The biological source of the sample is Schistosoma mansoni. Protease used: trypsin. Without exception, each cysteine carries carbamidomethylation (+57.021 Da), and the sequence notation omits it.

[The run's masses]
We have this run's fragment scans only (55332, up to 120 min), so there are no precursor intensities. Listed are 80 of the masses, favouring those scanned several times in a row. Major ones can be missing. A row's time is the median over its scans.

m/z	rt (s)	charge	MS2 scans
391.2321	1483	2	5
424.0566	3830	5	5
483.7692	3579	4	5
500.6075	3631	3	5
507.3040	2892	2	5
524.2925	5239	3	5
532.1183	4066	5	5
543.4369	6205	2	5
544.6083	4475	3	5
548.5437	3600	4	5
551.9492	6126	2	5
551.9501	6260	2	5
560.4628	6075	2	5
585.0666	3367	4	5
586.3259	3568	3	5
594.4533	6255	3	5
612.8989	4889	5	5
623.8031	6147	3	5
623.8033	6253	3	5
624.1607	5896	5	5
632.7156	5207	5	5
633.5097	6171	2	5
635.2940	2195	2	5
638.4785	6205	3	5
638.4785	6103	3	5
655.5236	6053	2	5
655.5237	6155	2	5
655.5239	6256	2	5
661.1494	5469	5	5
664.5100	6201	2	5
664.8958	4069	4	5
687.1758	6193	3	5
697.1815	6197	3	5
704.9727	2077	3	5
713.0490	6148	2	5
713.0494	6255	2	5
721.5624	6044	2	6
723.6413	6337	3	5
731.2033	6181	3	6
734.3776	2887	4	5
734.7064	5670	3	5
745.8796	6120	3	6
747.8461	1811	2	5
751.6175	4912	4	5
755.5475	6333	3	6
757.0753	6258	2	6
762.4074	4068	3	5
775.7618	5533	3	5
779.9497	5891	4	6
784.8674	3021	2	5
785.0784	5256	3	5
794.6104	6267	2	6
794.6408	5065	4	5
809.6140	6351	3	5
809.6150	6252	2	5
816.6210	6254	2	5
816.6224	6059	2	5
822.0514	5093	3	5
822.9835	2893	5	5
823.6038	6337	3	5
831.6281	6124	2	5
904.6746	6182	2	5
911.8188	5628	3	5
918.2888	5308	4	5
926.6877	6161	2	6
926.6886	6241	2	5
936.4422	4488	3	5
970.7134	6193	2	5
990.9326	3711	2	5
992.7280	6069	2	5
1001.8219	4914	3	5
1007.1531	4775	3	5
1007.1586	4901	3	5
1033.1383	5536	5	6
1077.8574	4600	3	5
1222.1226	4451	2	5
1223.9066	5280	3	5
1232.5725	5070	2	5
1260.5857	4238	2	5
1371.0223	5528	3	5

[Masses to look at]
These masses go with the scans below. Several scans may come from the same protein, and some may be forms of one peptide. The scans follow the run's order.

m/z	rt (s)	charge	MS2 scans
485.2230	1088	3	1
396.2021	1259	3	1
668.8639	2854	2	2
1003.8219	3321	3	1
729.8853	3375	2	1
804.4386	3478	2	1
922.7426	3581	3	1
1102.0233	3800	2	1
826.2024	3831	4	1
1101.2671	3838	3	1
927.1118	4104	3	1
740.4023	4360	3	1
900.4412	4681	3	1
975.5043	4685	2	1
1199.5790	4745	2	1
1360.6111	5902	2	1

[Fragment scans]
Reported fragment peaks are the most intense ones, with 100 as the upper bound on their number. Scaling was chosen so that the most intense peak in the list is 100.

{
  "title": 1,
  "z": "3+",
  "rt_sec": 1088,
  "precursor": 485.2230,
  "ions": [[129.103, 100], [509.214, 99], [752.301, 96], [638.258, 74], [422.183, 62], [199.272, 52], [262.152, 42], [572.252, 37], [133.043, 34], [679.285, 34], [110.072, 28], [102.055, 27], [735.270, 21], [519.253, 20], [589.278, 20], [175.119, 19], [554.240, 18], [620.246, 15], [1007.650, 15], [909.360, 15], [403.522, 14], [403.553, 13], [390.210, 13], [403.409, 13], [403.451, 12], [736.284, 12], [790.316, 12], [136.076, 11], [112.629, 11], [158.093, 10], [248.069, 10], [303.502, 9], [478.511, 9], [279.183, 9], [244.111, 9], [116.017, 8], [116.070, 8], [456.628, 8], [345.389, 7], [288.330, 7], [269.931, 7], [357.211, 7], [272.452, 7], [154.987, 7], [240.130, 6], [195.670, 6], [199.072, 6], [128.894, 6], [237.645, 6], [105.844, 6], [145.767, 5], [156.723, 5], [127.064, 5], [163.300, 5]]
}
Peak annotations: 175.119 y(1) +R | 262.152 y(2) +S | 422.183 y(3) +C | 509.214 y(4) +S | 638.258 y(5) +E | 752.301 y(6) +N | 589.278 b(5) | 158.093 y(1)-NH3 | 620.246 y(5)-H2O | 735.270 y(6)-NH3 | 572.252 b(5)-NH3 | 248.069 internal CS | 102.055 imm E | 133.043 imm C(cam)
Candidates:
1. KVCSNLNESCSR 99%
Source protein: Hypothetical Schistosoma spp. protein UPF0506 (A0A3Q0KNE4)

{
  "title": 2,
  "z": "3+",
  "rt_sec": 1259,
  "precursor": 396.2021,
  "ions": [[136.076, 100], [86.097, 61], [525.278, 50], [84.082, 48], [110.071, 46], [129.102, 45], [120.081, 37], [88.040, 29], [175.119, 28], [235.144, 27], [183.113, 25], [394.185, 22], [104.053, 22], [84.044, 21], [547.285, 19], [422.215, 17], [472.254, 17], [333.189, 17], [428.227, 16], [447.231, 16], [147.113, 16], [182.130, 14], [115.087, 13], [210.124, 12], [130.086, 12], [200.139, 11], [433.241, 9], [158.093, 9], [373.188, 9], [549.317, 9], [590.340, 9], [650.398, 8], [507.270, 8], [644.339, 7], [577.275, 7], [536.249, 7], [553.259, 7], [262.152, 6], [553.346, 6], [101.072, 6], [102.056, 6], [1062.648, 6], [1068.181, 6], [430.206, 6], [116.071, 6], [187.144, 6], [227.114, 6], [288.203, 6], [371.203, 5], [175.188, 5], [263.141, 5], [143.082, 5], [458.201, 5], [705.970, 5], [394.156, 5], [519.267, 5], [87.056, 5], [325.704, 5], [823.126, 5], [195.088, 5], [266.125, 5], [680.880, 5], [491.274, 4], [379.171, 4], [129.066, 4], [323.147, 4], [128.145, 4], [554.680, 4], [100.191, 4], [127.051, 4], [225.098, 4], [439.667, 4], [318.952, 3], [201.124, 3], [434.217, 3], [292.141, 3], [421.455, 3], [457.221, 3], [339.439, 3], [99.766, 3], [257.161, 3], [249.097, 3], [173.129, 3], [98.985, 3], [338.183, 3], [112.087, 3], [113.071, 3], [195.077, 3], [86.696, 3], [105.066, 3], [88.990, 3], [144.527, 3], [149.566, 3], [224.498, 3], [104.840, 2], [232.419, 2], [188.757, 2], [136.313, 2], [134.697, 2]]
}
Peak annotations: 147.113 y(1) +K | 371.203 y(3) +HS | 428.227 y(4) +G | 525.278 y(5) +P | 263.141 y(5) 2+ | 547.285 b(5) | 129.102 y(1)-H2O | 130.086 y(1)-NH3 | 507.270 y(5)-H2O | 210.124 b(2)-H2O | 373.188 b(3)-H2O | 472.254 b(4)-H2O | 101.072 a(1) | 200.139 a(2) | 292.141 internal PGH | 379.171 internal PGHS | 84.044 imm Q-NH3 | 84.082 imm K-NH3 | 88.040 imm D | 110.071 imm H | 136.076 imm Y
Candidates:
1. QVYVGDPGHSK 95%
Source protein: non-specific serine/threonine protein kinase (G4VR95)

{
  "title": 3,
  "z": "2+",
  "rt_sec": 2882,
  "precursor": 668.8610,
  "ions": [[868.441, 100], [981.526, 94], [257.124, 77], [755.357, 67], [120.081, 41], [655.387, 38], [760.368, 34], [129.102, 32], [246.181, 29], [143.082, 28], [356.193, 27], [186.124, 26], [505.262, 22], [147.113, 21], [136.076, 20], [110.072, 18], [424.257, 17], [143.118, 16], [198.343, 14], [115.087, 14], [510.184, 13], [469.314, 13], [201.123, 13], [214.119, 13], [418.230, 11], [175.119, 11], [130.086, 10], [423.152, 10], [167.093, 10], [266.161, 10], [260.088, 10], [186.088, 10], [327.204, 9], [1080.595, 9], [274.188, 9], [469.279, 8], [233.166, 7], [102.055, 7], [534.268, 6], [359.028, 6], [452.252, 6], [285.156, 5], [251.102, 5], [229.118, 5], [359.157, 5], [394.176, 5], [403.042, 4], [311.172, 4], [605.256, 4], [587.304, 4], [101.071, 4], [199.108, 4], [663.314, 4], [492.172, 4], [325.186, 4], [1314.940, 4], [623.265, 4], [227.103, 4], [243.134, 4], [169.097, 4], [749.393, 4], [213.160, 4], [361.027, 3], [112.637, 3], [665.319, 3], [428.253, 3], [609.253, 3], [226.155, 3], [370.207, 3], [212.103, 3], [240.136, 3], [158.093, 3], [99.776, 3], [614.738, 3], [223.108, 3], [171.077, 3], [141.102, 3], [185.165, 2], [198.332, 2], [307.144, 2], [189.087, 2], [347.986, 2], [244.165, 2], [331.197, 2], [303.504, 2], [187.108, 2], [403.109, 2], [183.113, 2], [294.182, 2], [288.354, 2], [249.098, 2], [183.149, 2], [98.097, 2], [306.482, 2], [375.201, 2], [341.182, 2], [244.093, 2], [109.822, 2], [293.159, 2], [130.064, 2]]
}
Peak annotations: 147.113 y(1) +K | 246.181 y(2) +V | 418.230 y(4) +GD | 505.262 y(5) +S | 755.357 y(7) +SY | 868.441 y(8) +L | 981.526 y(9) +L | 1080.595 y(10) +V | 143.082 b(2) +AA | 257.124 b(3) +N | 356.193 b(4) +V | 469.279 b(5) +L | 129.102 y(1)-H2O | 130.086 y(1)-NH3 | 452.252 b(5)-NH3 | 115.087 a(2) | 158.093 internal AN-CO | 183.113 internal LS-H2O | 185.165 internal VL-CO | 186.088 internal AN | 186.124 internal NV-CO | 201.123 internal LS | 213.160 internal VL | 214.119 internal NV | 223.108 internal SY-CO | 251.102 internal SY | 260.088 internal SGD | 285.156 internal ANV | 327.204 internal NVL | 359.157 internal SGDV | 423.152 internal YSGD | 136.076 imm Y
Candidates:
1. AANVLLSYSGDVK 99%
Source protein: non-specific serine/threonine protein kinase (G4VR95)

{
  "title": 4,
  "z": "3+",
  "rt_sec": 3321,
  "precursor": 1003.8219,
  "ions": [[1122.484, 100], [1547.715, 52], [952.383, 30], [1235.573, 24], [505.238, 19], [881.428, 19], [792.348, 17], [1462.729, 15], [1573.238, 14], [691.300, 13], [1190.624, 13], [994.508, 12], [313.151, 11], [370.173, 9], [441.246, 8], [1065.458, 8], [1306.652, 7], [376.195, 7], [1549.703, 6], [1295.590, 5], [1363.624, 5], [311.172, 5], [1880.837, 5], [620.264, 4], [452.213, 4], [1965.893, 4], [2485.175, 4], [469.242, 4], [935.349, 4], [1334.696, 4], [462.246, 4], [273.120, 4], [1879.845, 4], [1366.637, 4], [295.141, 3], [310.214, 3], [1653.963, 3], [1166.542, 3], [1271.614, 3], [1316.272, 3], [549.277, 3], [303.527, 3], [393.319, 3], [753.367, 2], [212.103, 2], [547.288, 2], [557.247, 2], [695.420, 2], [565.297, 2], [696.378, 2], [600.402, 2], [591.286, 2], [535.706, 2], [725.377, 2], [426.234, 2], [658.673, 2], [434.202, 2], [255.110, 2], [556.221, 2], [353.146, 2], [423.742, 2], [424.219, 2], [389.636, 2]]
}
Peak annotations: 376.195 y(3) +NSR | 505.238 y(4) +E | 620.264 y(5) +D | 691.300 y(6) +A | 792.348 y(7) +T | 952.383 y(8) +C | 1065.458 y(9) +L | 1122.484 y(10) +G | 1235.573 y(11) +I | 1363.624 y(12) +Q | 1547.715 y(14) +PS | 1879.845 y(17) +GFQ | 273.120 b(3) +ASN | 370.173 b(4) +P | 469.242 b(5) +V | 696.378 b(8) +IGG | 1334.696 b(14) | 1462.729 b(15) +Q | 935.349 y(8)-NH3 | 255.110 b(3)-H2O | 353.146 b(4)-NH3 | 452.213 b(5)-NH3 | 565.297 b(6)-NH3 | 441.246 a(5) | 212.103 internal NP | 295.141 internal QPS-H2O | 310.214 internal PVI | 311.172 internal NPV | 313.151 internal QPS | 426.234 internal PSQI | 1880.837 y(17) isotope
Candidates:
1. ASNPVIGGPLHSGFQPSQIGLCTADENSR 99%
Source protein: non-specific serine/threonine protein kinase (G4VR95)

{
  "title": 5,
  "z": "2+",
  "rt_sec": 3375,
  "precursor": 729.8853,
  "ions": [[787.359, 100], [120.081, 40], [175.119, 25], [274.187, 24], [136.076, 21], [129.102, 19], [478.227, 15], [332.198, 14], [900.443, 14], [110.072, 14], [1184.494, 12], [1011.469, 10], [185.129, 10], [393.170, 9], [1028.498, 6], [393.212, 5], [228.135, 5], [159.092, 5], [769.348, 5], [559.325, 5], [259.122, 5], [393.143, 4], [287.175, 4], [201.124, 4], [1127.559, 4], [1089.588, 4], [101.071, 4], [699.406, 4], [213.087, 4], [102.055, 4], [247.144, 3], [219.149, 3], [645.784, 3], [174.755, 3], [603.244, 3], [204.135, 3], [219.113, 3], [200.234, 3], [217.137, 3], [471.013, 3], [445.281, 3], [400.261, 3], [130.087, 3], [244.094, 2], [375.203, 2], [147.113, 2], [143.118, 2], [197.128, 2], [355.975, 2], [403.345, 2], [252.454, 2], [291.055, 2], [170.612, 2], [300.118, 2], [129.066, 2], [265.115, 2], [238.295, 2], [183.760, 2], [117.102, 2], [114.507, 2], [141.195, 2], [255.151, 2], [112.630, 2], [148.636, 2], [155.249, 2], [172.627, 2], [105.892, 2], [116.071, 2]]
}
Peak annotations: 175.119 y(1) +R | 478.227 y(4) +TSD | 787.359 y(7) +PPD | 900.443 y(8) +L | 1028.498 y(9) +Q | 185.129 b(2) +LA | 332.198 b(3) +F | 559.325 b(5) +VQ | 769.348 y(7)-H2O | 1011.469 y(9)-NH3 | 213.087 internal PD | 219.113 internal AF | 219.149 internal FV-CO | 228.135 internal VQ | 247.144 internal FV | 375.203 internal FVQ | 101.071 imm Q | 120.081 imm F
Candidates:
1. LAFVQLPPDTSDR 99%
Source protein: Staphylococcal nuclease domain-containing protein (A0A5K4F452)

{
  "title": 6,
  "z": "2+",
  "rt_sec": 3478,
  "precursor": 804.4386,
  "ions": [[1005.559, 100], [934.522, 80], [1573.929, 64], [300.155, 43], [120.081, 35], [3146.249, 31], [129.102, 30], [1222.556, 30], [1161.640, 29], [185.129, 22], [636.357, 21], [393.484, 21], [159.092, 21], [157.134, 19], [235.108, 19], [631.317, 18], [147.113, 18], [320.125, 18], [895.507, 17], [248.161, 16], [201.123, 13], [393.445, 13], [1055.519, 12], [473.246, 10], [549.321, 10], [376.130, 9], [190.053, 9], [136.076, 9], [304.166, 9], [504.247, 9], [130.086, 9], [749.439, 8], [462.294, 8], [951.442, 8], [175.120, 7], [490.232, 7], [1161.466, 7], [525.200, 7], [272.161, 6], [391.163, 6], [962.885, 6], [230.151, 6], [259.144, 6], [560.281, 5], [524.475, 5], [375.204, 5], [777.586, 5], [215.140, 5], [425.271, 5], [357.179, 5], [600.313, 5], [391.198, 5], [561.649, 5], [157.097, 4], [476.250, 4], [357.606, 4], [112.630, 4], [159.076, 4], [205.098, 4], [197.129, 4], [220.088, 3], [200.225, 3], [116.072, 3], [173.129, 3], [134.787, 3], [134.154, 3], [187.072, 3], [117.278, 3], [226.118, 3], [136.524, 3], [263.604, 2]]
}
Peak annotations: 147.113 y(1) +K | 248.161 y(2) +T | 462.294 y(4) +TI | 549.321 y(5) +S | 636.357 y(6) +S | 749.439 y(7) +L | 934.522 y(9) +GQ | 1005.559 y(10) +A | 1161.640 y(12) +GV | 185.129 b(2) +LA | 300.155 b(3) +D | 504.247 b(5) +FG | 129.102 y(1)-H2O | 130.086 y(1)-NH3 | 230.151 y(2)-H2O | 157.134 a(2) | 272.161 a(3) | 476.250 a(5) | 157.097 internal GV | 159.076 internal AD-CO | 173.129 internal LS-CO | 187.072 internal AD | 197.129 internal TI-H2O | 201.123 internal LS | 205.098 internal FG | 215.140 internal TI | 304.166 internal FGV | 320.125 internal DFG | 375.204 internal FGVA | 391.163 internal ADFG | 120.081 imm F
Candidates:
1. LADFGVAGQLSSTITK 99%
Source protein: non-specific serine/threonine protein kinase (G4VR95)

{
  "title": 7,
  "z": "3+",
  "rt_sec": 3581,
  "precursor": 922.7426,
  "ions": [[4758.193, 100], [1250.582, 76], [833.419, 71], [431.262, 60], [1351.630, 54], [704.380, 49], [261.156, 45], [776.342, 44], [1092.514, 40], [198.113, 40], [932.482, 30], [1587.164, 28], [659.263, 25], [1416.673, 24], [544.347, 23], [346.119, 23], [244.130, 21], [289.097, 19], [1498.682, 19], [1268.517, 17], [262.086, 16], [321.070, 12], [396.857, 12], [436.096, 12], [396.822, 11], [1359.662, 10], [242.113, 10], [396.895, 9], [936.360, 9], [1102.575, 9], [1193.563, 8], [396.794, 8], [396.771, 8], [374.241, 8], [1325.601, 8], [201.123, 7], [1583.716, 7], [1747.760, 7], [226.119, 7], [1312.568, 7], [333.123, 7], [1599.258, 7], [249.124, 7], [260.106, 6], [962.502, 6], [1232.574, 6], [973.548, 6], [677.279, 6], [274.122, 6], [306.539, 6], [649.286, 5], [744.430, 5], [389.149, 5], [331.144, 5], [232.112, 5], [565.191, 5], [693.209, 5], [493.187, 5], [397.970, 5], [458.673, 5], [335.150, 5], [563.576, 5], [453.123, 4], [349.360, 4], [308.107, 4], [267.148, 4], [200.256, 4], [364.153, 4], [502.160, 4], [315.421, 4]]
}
Peak annotations: 261.156 y(2) +NK | 374.241 y(3) +I | 431.262 y(4) +G | 544.347 y(5) +L | 704.380 y(6) +C | 833.419 y(7) +E | 932.482 y(8) +V | 1092.514 y(9) +C | 1193.563 y(10) +T | 1250.582 y(11) +G | 1351.630 y(12) +T | 1498.682 y(13) +F | 321.070 b(2) +CC | 436.096 b(3) +D | 677.279 b(5) +KL | 776.342 b(6) +V | 936.360 b(7) +C | 1268.517 b(10) +QGF | 244.130 y(2)-NH3 | 1232.574 y(11)-H2O | 659.263 b(5)-H2O | 232.112 internal VC-CO | 249.124 internal FT | 260.106 internal VC | 262.086 internal TC | 274.122 internal CL | 289.097 internal CQ | 331.144 internal CLG | 346.119 internal CQG | 389.149 internal CVE | 493.187 internal CQGF
Candidates:
1. CCDKLVCQGFFTGTCVECLGINK 99%
Source protein: Hypothetical Schistosoma spp. protein UPF0506 (A0A3Q0KNE4)

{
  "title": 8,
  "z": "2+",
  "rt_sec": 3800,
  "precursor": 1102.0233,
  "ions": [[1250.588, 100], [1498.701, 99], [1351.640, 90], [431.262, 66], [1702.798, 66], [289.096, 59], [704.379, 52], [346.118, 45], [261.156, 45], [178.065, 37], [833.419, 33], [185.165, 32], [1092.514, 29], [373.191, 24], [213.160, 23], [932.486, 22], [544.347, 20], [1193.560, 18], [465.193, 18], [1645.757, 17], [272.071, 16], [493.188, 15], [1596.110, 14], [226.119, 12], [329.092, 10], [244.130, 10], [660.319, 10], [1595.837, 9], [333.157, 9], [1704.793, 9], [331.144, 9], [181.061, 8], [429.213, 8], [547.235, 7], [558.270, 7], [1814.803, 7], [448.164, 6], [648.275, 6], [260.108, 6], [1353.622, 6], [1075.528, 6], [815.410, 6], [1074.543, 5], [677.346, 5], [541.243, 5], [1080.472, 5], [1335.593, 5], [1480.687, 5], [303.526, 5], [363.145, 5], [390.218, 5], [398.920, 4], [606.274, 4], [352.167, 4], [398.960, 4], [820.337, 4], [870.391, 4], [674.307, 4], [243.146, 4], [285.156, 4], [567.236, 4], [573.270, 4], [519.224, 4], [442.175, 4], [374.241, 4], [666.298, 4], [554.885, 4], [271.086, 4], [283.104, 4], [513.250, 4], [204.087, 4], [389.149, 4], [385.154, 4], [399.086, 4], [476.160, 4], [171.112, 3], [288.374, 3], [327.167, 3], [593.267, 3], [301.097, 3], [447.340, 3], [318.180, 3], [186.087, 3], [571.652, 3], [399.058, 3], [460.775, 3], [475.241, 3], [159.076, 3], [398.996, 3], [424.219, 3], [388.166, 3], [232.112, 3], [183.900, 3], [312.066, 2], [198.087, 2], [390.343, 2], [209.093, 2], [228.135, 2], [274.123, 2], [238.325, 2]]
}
Compared with scan 7, this peptide measures about 563.17 Da lighter. Shared peaks include that scan's y(6), y(7), y(8), y(9), y(10), y(11), y(12) and y(13). Moved by the same mass: that scan's b(7) to 373.191 (b(3) here).
Peak annotations: 261.156 y(2) +NK | 374.241 y(3) +I | 431.262 y(4) +G | 544.347 y(5) +L | 704.379 y(6) +C | 833.419 y(7) +E | 932.486 y(8) +V | 1092.514 y(9) +C | 1193.560 y(10) +T | 1250.588 y(11) +G | 1351.640 y(12) +T | 1498.701 y(13) +F | 1645.757 y(14) +F | 1702.798 y(15) +G | 213.160 b(2) +LV | 373.191 b(3) +C | 558.270 b(5) +QG | 243.146 y(2)-H2O | 244.130 y(2)-NH3 | 815.410 y(7)-H2O | 1480.687 y(13)-H2O | 541.243 b(5)-NH3 | 185.165 a(2) | 159.076 internal TG | 171.112 internal LG | 186.087 internal QG | 228.135 internal IN | 232.112 internal VC-CO | 260.108 internal VC | 274.123 internal CL | 285.156 internal GIN | 289.096 internal CQ | 331.144 internal CLG | 333.157 internal QGF | 346.118 internal CQG | 352.167 internal GFF | 388.166 internal VCQ | 389.149 internal CVE | 493.188 internal CQGF
Candidates:
1. LVCQGFFTGTCVECLGINK 99%
Source protein: Hypothetical Schistosoma spp. protein UPF0506 (A0A3Q0KNE4)

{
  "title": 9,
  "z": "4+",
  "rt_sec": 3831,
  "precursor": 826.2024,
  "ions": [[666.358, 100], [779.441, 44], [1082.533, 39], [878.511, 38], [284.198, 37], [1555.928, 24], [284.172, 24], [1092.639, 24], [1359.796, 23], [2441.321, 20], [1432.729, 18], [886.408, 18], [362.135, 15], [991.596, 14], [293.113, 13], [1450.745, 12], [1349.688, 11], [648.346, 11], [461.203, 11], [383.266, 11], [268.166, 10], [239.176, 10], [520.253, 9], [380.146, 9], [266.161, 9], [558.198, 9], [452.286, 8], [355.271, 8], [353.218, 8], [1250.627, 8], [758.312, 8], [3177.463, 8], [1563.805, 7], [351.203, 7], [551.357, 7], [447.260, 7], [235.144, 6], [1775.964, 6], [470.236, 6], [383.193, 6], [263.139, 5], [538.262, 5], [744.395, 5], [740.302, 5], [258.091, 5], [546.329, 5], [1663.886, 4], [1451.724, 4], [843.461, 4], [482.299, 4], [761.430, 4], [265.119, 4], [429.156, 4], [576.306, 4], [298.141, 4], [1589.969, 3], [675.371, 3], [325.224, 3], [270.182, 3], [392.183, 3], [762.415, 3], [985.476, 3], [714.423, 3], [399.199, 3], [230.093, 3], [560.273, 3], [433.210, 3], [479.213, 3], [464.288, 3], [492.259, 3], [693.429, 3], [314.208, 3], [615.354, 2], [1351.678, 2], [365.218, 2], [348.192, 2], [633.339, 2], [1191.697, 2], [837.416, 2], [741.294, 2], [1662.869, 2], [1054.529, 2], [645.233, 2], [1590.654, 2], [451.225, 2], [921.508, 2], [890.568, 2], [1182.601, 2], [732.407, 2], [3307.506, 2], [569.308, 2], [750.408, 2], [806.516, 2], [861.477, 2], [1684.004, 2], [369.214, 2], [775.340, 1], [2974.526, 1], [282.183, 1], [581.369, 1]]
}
Peak annotations: 284.172 y(2) +HK | 399.199 y(3) +D | 470.236 y(4) +A | 569.308 y(5) +V | 666.358 y(6) +P | 779.441 y(7) +L | 878.511 y(8) +V | 991.596 y(9) +L | 1092.639 y(10) +T | 1191.697 y(11) +V | 1359.796 y(13) +PA | 1555.928 y(15) +PV | 1684.004 y(16) +K | 2441.321 y(23) | 284.198 b(3) +LAV | 383.266 b(4) +V | 546.329 b(5) +Y | 675.371 b(6) +E | 861.477 b(8) +SV | 266.161 y(2)-H2O | 648.346 y(6)-H2O | 761.430 y(7)-H2O | 744.395 b(7)-H2O | 843.461 b(8)-H2O | 355.271 a(4) | 235.144 internal VY-CO | 258.091 internal PC | 263.139 internal VY | 265.119 internal YE-CO | 268.166 internal VPA | 270.182 internal AVV | 293.113 internal YE | 314.208 internal VTL | 325.224 internal KPV | 362.135 internal YES-H2O | 365.218 internal PVPA | 369.214 internal PAVT | 380.146 internal YES | 383.193 internal PVAD | 392.183 internal VYE | 429.156 internal PCGN | 464.288 internal PVPAV | 479.213 internal VYES | 482.299 internal PAVTL | 520.253 internal PVADH | 558.198 internal PCGNE | 581.369 internal PAVTLV | 645.233 internal PCGNES
Candidates:
1. LAVVYESVPCGNESLKPVPAVTLVLPVADHK 99%
Source protein: Staphylococcal nuclease domain-containing protein (A0A5K4F452)

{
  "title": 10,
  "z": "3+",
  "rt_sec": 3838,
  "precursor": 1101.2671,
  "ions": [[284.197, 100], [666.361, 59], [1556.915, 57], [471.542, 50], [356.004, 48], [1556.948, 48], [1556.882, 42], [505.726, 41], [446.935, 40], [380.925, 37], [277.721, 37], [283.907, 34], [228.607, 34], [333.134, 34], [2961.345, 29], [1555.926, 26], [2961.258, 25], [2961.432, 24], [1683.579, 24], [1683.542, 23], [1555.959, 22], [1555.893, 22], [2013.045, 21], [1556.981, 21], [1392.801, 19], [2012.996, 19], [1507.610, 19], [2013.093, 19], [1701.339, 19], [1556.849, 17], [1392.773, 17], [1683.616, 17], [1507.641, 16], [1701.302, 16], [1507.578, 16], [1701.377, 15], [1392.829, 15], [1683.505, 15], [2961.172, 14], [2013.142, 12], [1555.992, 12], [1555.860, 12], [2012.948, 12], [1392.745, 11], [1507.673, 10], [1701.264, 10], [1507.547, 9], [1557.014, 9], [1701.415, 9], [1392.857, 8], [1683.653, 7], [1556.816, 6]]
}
Same neutral mass as scan 9, in a different charge state and at about the same time. Recurring here: that scan's b(3), y(6) and y(15).
Peak annotations: 666.361 y(6) | 1555.926 y(15) | 2013.142 y(19) | 284.197 b(3) +LAV
Candidates:
1. LAVVYESVPCGNESLKPVPAVTLVLPVADHK 60%
Source protein: Staphylococcal nuclease domain-containing protein (A0A5K4F452), if the peptide is right

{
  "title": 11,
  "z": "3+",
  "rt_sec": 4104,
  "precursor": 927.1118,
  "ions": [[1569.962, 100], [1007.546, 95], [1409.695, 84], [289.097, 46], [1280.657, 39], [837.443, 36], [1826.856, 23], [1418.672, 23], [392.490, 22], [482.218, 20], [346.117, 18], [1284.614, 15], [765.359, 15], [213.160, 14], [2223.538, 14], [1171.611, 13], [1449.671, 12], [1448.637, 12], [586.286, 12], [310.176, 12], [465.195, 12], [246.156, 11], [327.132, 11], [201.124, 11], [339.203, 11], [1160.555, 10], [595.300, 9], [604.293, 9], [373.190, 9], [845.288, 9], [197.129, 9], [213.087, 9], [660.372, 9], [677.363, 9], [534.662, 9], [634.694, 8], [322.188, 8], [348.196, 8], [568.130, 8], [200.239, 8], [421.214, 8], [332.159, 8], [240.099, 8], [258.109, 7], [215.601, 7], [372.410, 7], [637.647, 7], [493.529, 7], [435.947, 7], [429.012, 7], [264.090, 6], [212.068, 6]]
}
Against scan 8, the neutral mass is about 576.28 Da heavier. The peaks in common include that scan's b(2) and b(3). Moved by the same mass: that scan's y(2) to 837.443 (y(6) here), y(4) to 1007.546 (y(8) here), y(6) to 1280.657 (y(10) here), y(7) to 1409.695 (y(11) here), y(11) to 1826.856 (y(15) here).
Peak annotations: 322.188 y(2) +FR | 482.218 y(3) +C | 595.300 y(4) +L | 837.443 y(6) +NK | 1007.546 y(8) +GI | 1280.657 y(10) +CL | 1409.695 y(11) +E | 1826.856 y(15) | 213.160 b(2) +LV | 373.190 b(3) +C | 465.195 y(3)-NH3 | 346.117 internal CQG
Candidates:
1. LVCQGFFTGTCVECLGINKLCFR 90%
Source protein: Hypothetical Schistosoma spp. protein UPF0506 (A0A3Q0KNE4)

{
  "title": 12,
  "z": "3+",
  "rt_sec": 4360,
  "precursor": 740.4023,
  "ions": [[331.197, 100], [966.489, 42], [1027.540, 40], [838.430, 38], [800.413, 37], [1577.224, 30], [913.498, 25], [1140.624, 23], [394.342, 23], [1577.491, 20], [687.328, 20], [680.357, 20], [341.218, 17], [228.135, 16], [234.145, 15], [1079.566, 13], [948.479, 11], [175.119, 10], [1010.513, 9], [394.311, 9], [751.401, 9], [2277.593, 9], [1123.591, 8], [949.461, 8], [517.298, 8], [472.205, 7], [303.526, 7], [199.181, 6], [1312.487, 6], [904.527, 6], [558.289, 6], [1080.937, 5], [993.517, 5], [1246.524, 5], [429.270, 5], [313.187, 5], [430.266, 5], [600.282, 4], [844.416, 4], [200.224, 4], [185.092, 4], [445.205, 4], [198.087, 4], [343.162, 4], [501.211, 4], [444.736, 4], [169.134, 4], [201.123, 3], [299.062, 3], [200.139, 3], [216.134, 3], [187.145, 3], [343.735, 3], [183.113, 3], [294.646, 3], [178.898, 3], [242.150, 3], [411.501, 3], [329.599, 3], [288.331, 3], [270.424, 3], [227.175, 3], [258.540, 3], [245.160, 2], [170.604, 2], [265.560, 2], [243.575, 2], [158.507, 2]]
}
Peak annotations: 234.145 y(2) +SK | 331.197 y(3) +P | 430.266 y(4) +V | 517.298 y(5) +S | 680.357 y(6) +Y | 751.401 y(7) +A | 838.430 y(8) +S | 966.489 y(9) +Q | 1079.566 y(10) +I | 216.134 b(2) +SK | 445.205 b(4) +ND | 558.289 b(5) +L | 687.328 b(6) +E | 800.413 b(7) +I | 913.498 b(8) +L | 1027.540 b(9) +N | 1140.624 b(10) +L | 313.187 y(3)-H2O | 948.479 y(9)-H2O | 949.461 y(9)-NH3 | 1010.513 b(9)-NH3 | 1123.591 b(10)-NH3 | 185.092 internal PS | 199.181 internal IL-CO | 200.139 internal LN-CO | 227.175 internal IL | 228.135 internal LN | 242.150 internal IQ | 341.218 internal ILN | 343.162 internal NDL | 472.205 internal NDLE
Candidates:
1. SKNDLEILNLIQSAYSVPSK 99%
Source protein: Putative ankyrin repeat domain (A0A3Q0KLM3)

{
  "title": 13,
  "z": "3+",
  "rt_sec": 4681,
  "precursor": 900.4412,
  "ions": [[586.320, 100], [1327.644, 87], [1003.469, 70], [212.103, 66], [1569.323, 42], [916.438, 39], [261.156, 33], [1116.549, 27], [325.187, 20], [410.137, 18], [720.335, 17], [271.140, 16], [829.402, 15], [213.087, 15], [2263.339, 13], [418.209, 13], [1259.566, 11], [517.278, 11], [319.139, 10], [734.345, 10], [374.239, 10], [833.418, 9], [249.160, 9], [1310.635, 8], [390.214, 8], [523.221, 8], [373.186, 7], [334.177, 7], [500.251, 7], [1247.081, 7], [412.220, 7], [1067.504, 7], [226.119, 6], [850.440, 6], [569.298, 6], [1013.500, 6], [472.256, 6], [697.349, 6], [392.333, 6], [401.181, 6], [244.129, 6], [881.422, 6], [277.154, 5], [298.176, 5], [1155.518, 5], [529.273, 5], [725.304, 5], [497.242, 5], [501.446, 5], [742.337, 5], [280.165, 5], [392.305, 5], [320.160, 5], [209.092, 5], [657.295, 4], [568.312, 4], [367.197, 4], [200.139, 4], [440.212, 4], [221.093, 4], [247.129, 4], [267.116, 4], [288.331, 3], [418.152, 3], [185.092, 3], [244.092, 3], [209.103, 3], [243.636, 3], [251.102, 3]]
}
Peak annotations: 261.156 y(2) +NK | 374.239 y(3) +I | 586.320 y(5) +PD | 829.402 y(7) +NE | 916.438 y(8) +S | 1003.469 y(9) +S | 1116.549 y(10) +L | 1327.644 y(12) +PN | 271.140 b(3) +VGN | 418.209 b(4) +F | 517.278 b(5) +V | 850.440 b(8) +GYL | 1013.500 b(9) +Y | 1259.566 b(11) +MD | 244.129 y(2)-NH3 | 568.312 y(5)-H2O | 569.298 y(5)-NH3 | 697.349 y(6)-H2O | 1310.635 y(12)-NH3 | 401.181 b(4)-NH3 | 500.251 b(5)-NH3 | 720.335 b(7)-NH3 | 833.418 b(8)-NH3 | 390.214 a(4) | 185.092 internal PD-CO | 212.103 internal PN | 213.087 internal PD | 221.093 internal GY | 244.092 internal NE | 249.160 internal YL-CO | 277.154 internal YL | 319.139 internal GNF | 320.160 internal VGY | 325.187 internal IPN | 334.177 internal GYL | 410.137 internal YMD | 412.220 internal PNLS | 440.212 internal DIPN | 497.242 internal GYLY | 523.221 internal LYMD
Candidates:
1. VGNFVGYLYMDIPNLSSNEPDINK 99%
Source protein: Staphylococcal nuclease domain-containing protein (A0A5K4F452)

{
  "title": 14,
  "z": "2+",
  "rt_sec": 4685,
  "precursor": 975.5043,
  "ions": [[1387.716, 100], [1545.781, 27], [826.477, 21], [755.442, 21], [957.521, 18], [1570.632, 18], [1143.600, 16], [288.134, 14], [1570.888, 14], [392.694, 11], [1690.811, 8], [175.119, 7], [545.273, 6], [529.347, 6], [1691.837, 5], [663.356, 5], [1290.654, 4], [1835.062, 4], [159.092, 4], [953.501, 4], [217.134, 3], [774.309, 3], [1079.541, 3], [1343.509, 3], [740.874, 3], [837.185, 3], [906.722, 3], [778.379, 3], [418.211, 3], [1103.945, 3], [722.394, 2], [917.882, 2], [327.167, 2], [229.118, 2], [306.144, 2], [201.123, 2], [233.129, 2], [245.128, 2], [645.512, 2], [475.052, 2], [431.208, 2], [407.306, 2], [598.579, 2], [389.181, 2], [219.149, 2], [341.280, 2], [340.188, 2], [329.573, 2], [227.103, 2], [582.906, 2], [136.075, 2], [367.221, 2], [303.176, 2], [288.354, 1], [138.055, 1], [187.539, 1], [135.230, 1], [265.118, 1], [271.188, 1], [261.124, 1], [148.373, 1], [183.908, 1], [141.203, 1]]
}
Peak annotations: 175.119 y(1) +R | 303.176 y(2) +Q | 529.347 y(4) +LI | 755.442 y(6) +PE | 826.477 y(7) +A | 957.521 y(8) +M | 1143.600 y(9) +W | 1290.654 y(10) +F | 1387.716 y(11) +P | 1545.781 y(13) +GT | 306.144 b(3) +GTF | 288.134 b(3)-H2O | 545.273 b(6)-H2O | 217.134 internal PF-CO | 227.103 internal PE | 245.128 internal PF | 340.188 internal PEL | 431.208 internal PFW | 159.092 imm W
Candidates:
1. GTFVGTPFWMAPELIQR 99%
Source protein: non-specific serine/threonine protein kinase (G4VR95)

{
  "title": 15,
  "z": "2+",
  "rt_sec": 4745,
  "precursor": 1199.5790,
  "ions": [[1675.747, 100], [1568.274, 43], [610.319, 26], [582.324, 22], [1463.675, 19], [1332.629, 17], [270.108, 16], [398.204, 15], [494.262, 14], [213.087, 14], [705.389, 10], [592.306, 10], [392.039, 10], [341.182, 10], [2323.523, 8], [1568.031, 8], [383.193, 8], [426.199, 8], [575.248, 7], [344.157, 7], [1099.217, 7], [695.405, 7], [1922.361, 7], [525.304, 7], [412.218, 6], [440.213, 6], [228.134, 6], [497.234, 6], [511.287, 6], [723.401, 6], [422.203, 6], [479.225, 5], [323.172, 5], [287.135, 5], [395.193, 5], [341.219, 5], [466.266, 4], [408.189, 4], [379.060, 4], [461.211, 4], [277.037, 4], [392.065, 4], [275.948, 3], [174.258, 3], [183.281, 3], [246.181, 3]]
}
Peak annotations: 246.181 y(2) +VK | 1332.629 y(11) | 1463.675 y(12) +M | 1675.747 y(14) +PD | 383.193 b(4) | 440.213 b(5) +G | 610.319 b(7) +VA | 723.401 b(8) +L | 422.203 b(5)-H2O | 592.306 b(7)-H2O | 705.389 b(8)-H2O | 412.218 a(5) | 582.324 a(7) | 695.405 a(8) | 213.087 internal PD | 228.134 internal GVA | 270.108 internal GPD | 341.219 internal GVAL | 575.248 internal PFSNE
Candidates:
1. IGPDGVALPDMPFSNEAYMFVK 90%
Source protein: Staphylococcal nuclease domain-containing protein (A0A5K4F452)

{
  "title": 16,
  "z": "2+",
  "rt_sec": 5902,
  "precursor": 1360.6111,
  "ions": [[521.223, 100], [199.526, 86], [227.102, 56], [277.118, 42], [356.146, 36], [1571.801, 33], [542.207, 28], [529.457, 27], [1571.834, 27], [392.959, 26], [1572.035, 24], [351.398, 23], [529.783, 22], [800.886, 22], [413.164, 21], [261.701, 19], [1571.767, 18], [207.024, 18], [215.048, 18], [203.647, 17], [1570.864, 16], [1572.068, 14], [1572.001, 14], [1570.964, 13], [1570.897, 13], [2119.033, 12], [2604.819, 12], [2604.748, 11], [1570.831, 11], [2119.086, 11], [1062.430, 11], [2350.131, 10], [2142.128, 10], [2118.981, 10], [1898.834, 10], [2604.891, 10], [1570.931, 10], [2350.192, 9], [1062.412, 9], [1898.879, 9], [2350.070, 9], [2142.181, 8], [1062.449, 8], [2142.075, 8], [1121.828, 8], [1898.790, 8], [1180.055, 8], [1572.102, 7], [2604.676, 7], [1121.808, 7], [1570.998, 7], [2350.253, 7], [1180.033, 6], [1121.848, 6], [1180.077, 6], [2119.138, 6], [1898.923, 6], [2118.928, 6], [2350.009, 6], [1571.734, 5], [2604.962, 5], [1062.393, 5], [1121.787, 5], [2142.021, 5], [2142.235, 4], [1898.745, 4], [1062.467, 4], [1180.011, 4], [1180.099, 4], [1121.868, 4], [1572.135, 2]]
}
Peak annotations: no assignments
Candidates: none found

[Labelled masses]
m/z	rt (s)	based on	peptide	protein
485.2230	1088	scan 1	KVCSNLNESCSR	Hypothetical Schistosoma spp. protein UPF0506 (A0A3Q0KNE4)
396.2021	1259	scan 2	QVYVGDPGHSK	non-specific serine/threonine protein kinase (G4VR95)
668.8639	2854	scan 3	AANVLLSYSGDVK	non-specific serine/threonine protein kinase (G4VR95)
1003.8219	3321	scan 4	ASNPVIGGPLHSGFQPSQIGLCTADENSR	non-specific serine/threonine protein kinase (G4VR95)
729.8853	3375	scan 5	LAFVQLPPDTSDR	Staphylococcal nuclease domain-containing protein (A0A5K4F452)
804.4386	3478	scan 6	LADFGVAGQLSSTITK	non-specific serine/threonine protein kinase (G4VR95)
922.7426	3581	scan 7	CCDKLVCQGFFTGTCVECLGINK	Hypothetical Schistosoma spp. protein UPF0506 (A0A3Q0KNE4)
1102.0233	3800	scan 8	LVCQGFFTGTCVECLGINK	Hypothetical Schistosoma spp. protein UPF0506 (A0A3Q0KNE4)
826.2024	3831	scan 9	LAVVYESVPCGNESLKPVPAVTLVLPVADHK	Staphylococcal nuclease domain-containing protein (A0A5K4F452)
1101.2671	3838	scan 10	LAVVYESVPCGNESLKPVPAVTLVLPVADHK (uncertain)	Staphylococcal nuclease domain-containing protein (A0A5K4F452), if the peptide is right
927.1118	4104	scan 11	LVCQGFFTGTCVECLGINKLCFR	Hypothetical Schistosoma spp. protein UPF0506 (A0A3Q0KNE4)
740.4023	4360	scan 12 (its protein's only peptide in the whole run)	SKNDLEILNLIQSAYSVPSK	Putative ankyrin repeat domain (A0A3Q0KLM3) (rests on one peptide)
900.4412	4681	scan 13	VGNFVGYLYMDIPNLSSNEPDINK	Staphylococcal nuclease domain-containing protein (A0A5K4F452)
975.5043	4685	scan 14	GTFVGTPFWMAPELIQR	non-specific serine/threonine protein kinase (G4VR95)
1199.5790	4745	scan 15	IGPDGVALPDMPFSNEAYMFVK	Staphylococcal nuclease domain-containing protein (A0A5K4F452)
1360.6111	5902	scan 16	unknown	-

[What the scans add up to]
- Scans 1, 7, 8 and 11: 4 peptides of Hypothetical Schistosoma spp. protein UPF0506 (A0A3Q0KNE4). These scans cover residues 30-41 and 47-73 of its 117 residues.
- Scans 2, 3, 4, 6 and 14: 5 peptides of non-specific serine/threonine protein kinase (G4VR95). These scans cover residues 142-170, 172-188, 419-447 and 497-507 of its 621 residues.
- Scans 5, 9, 13 and 15: 4 peptides of Staphylococcal nuclease domain-containing protein (A0A5K4F452). These scans cover residues 579-600, 618-641, 894-906 and 924-954 of its 1025 residues. Scan 10 may belong here too.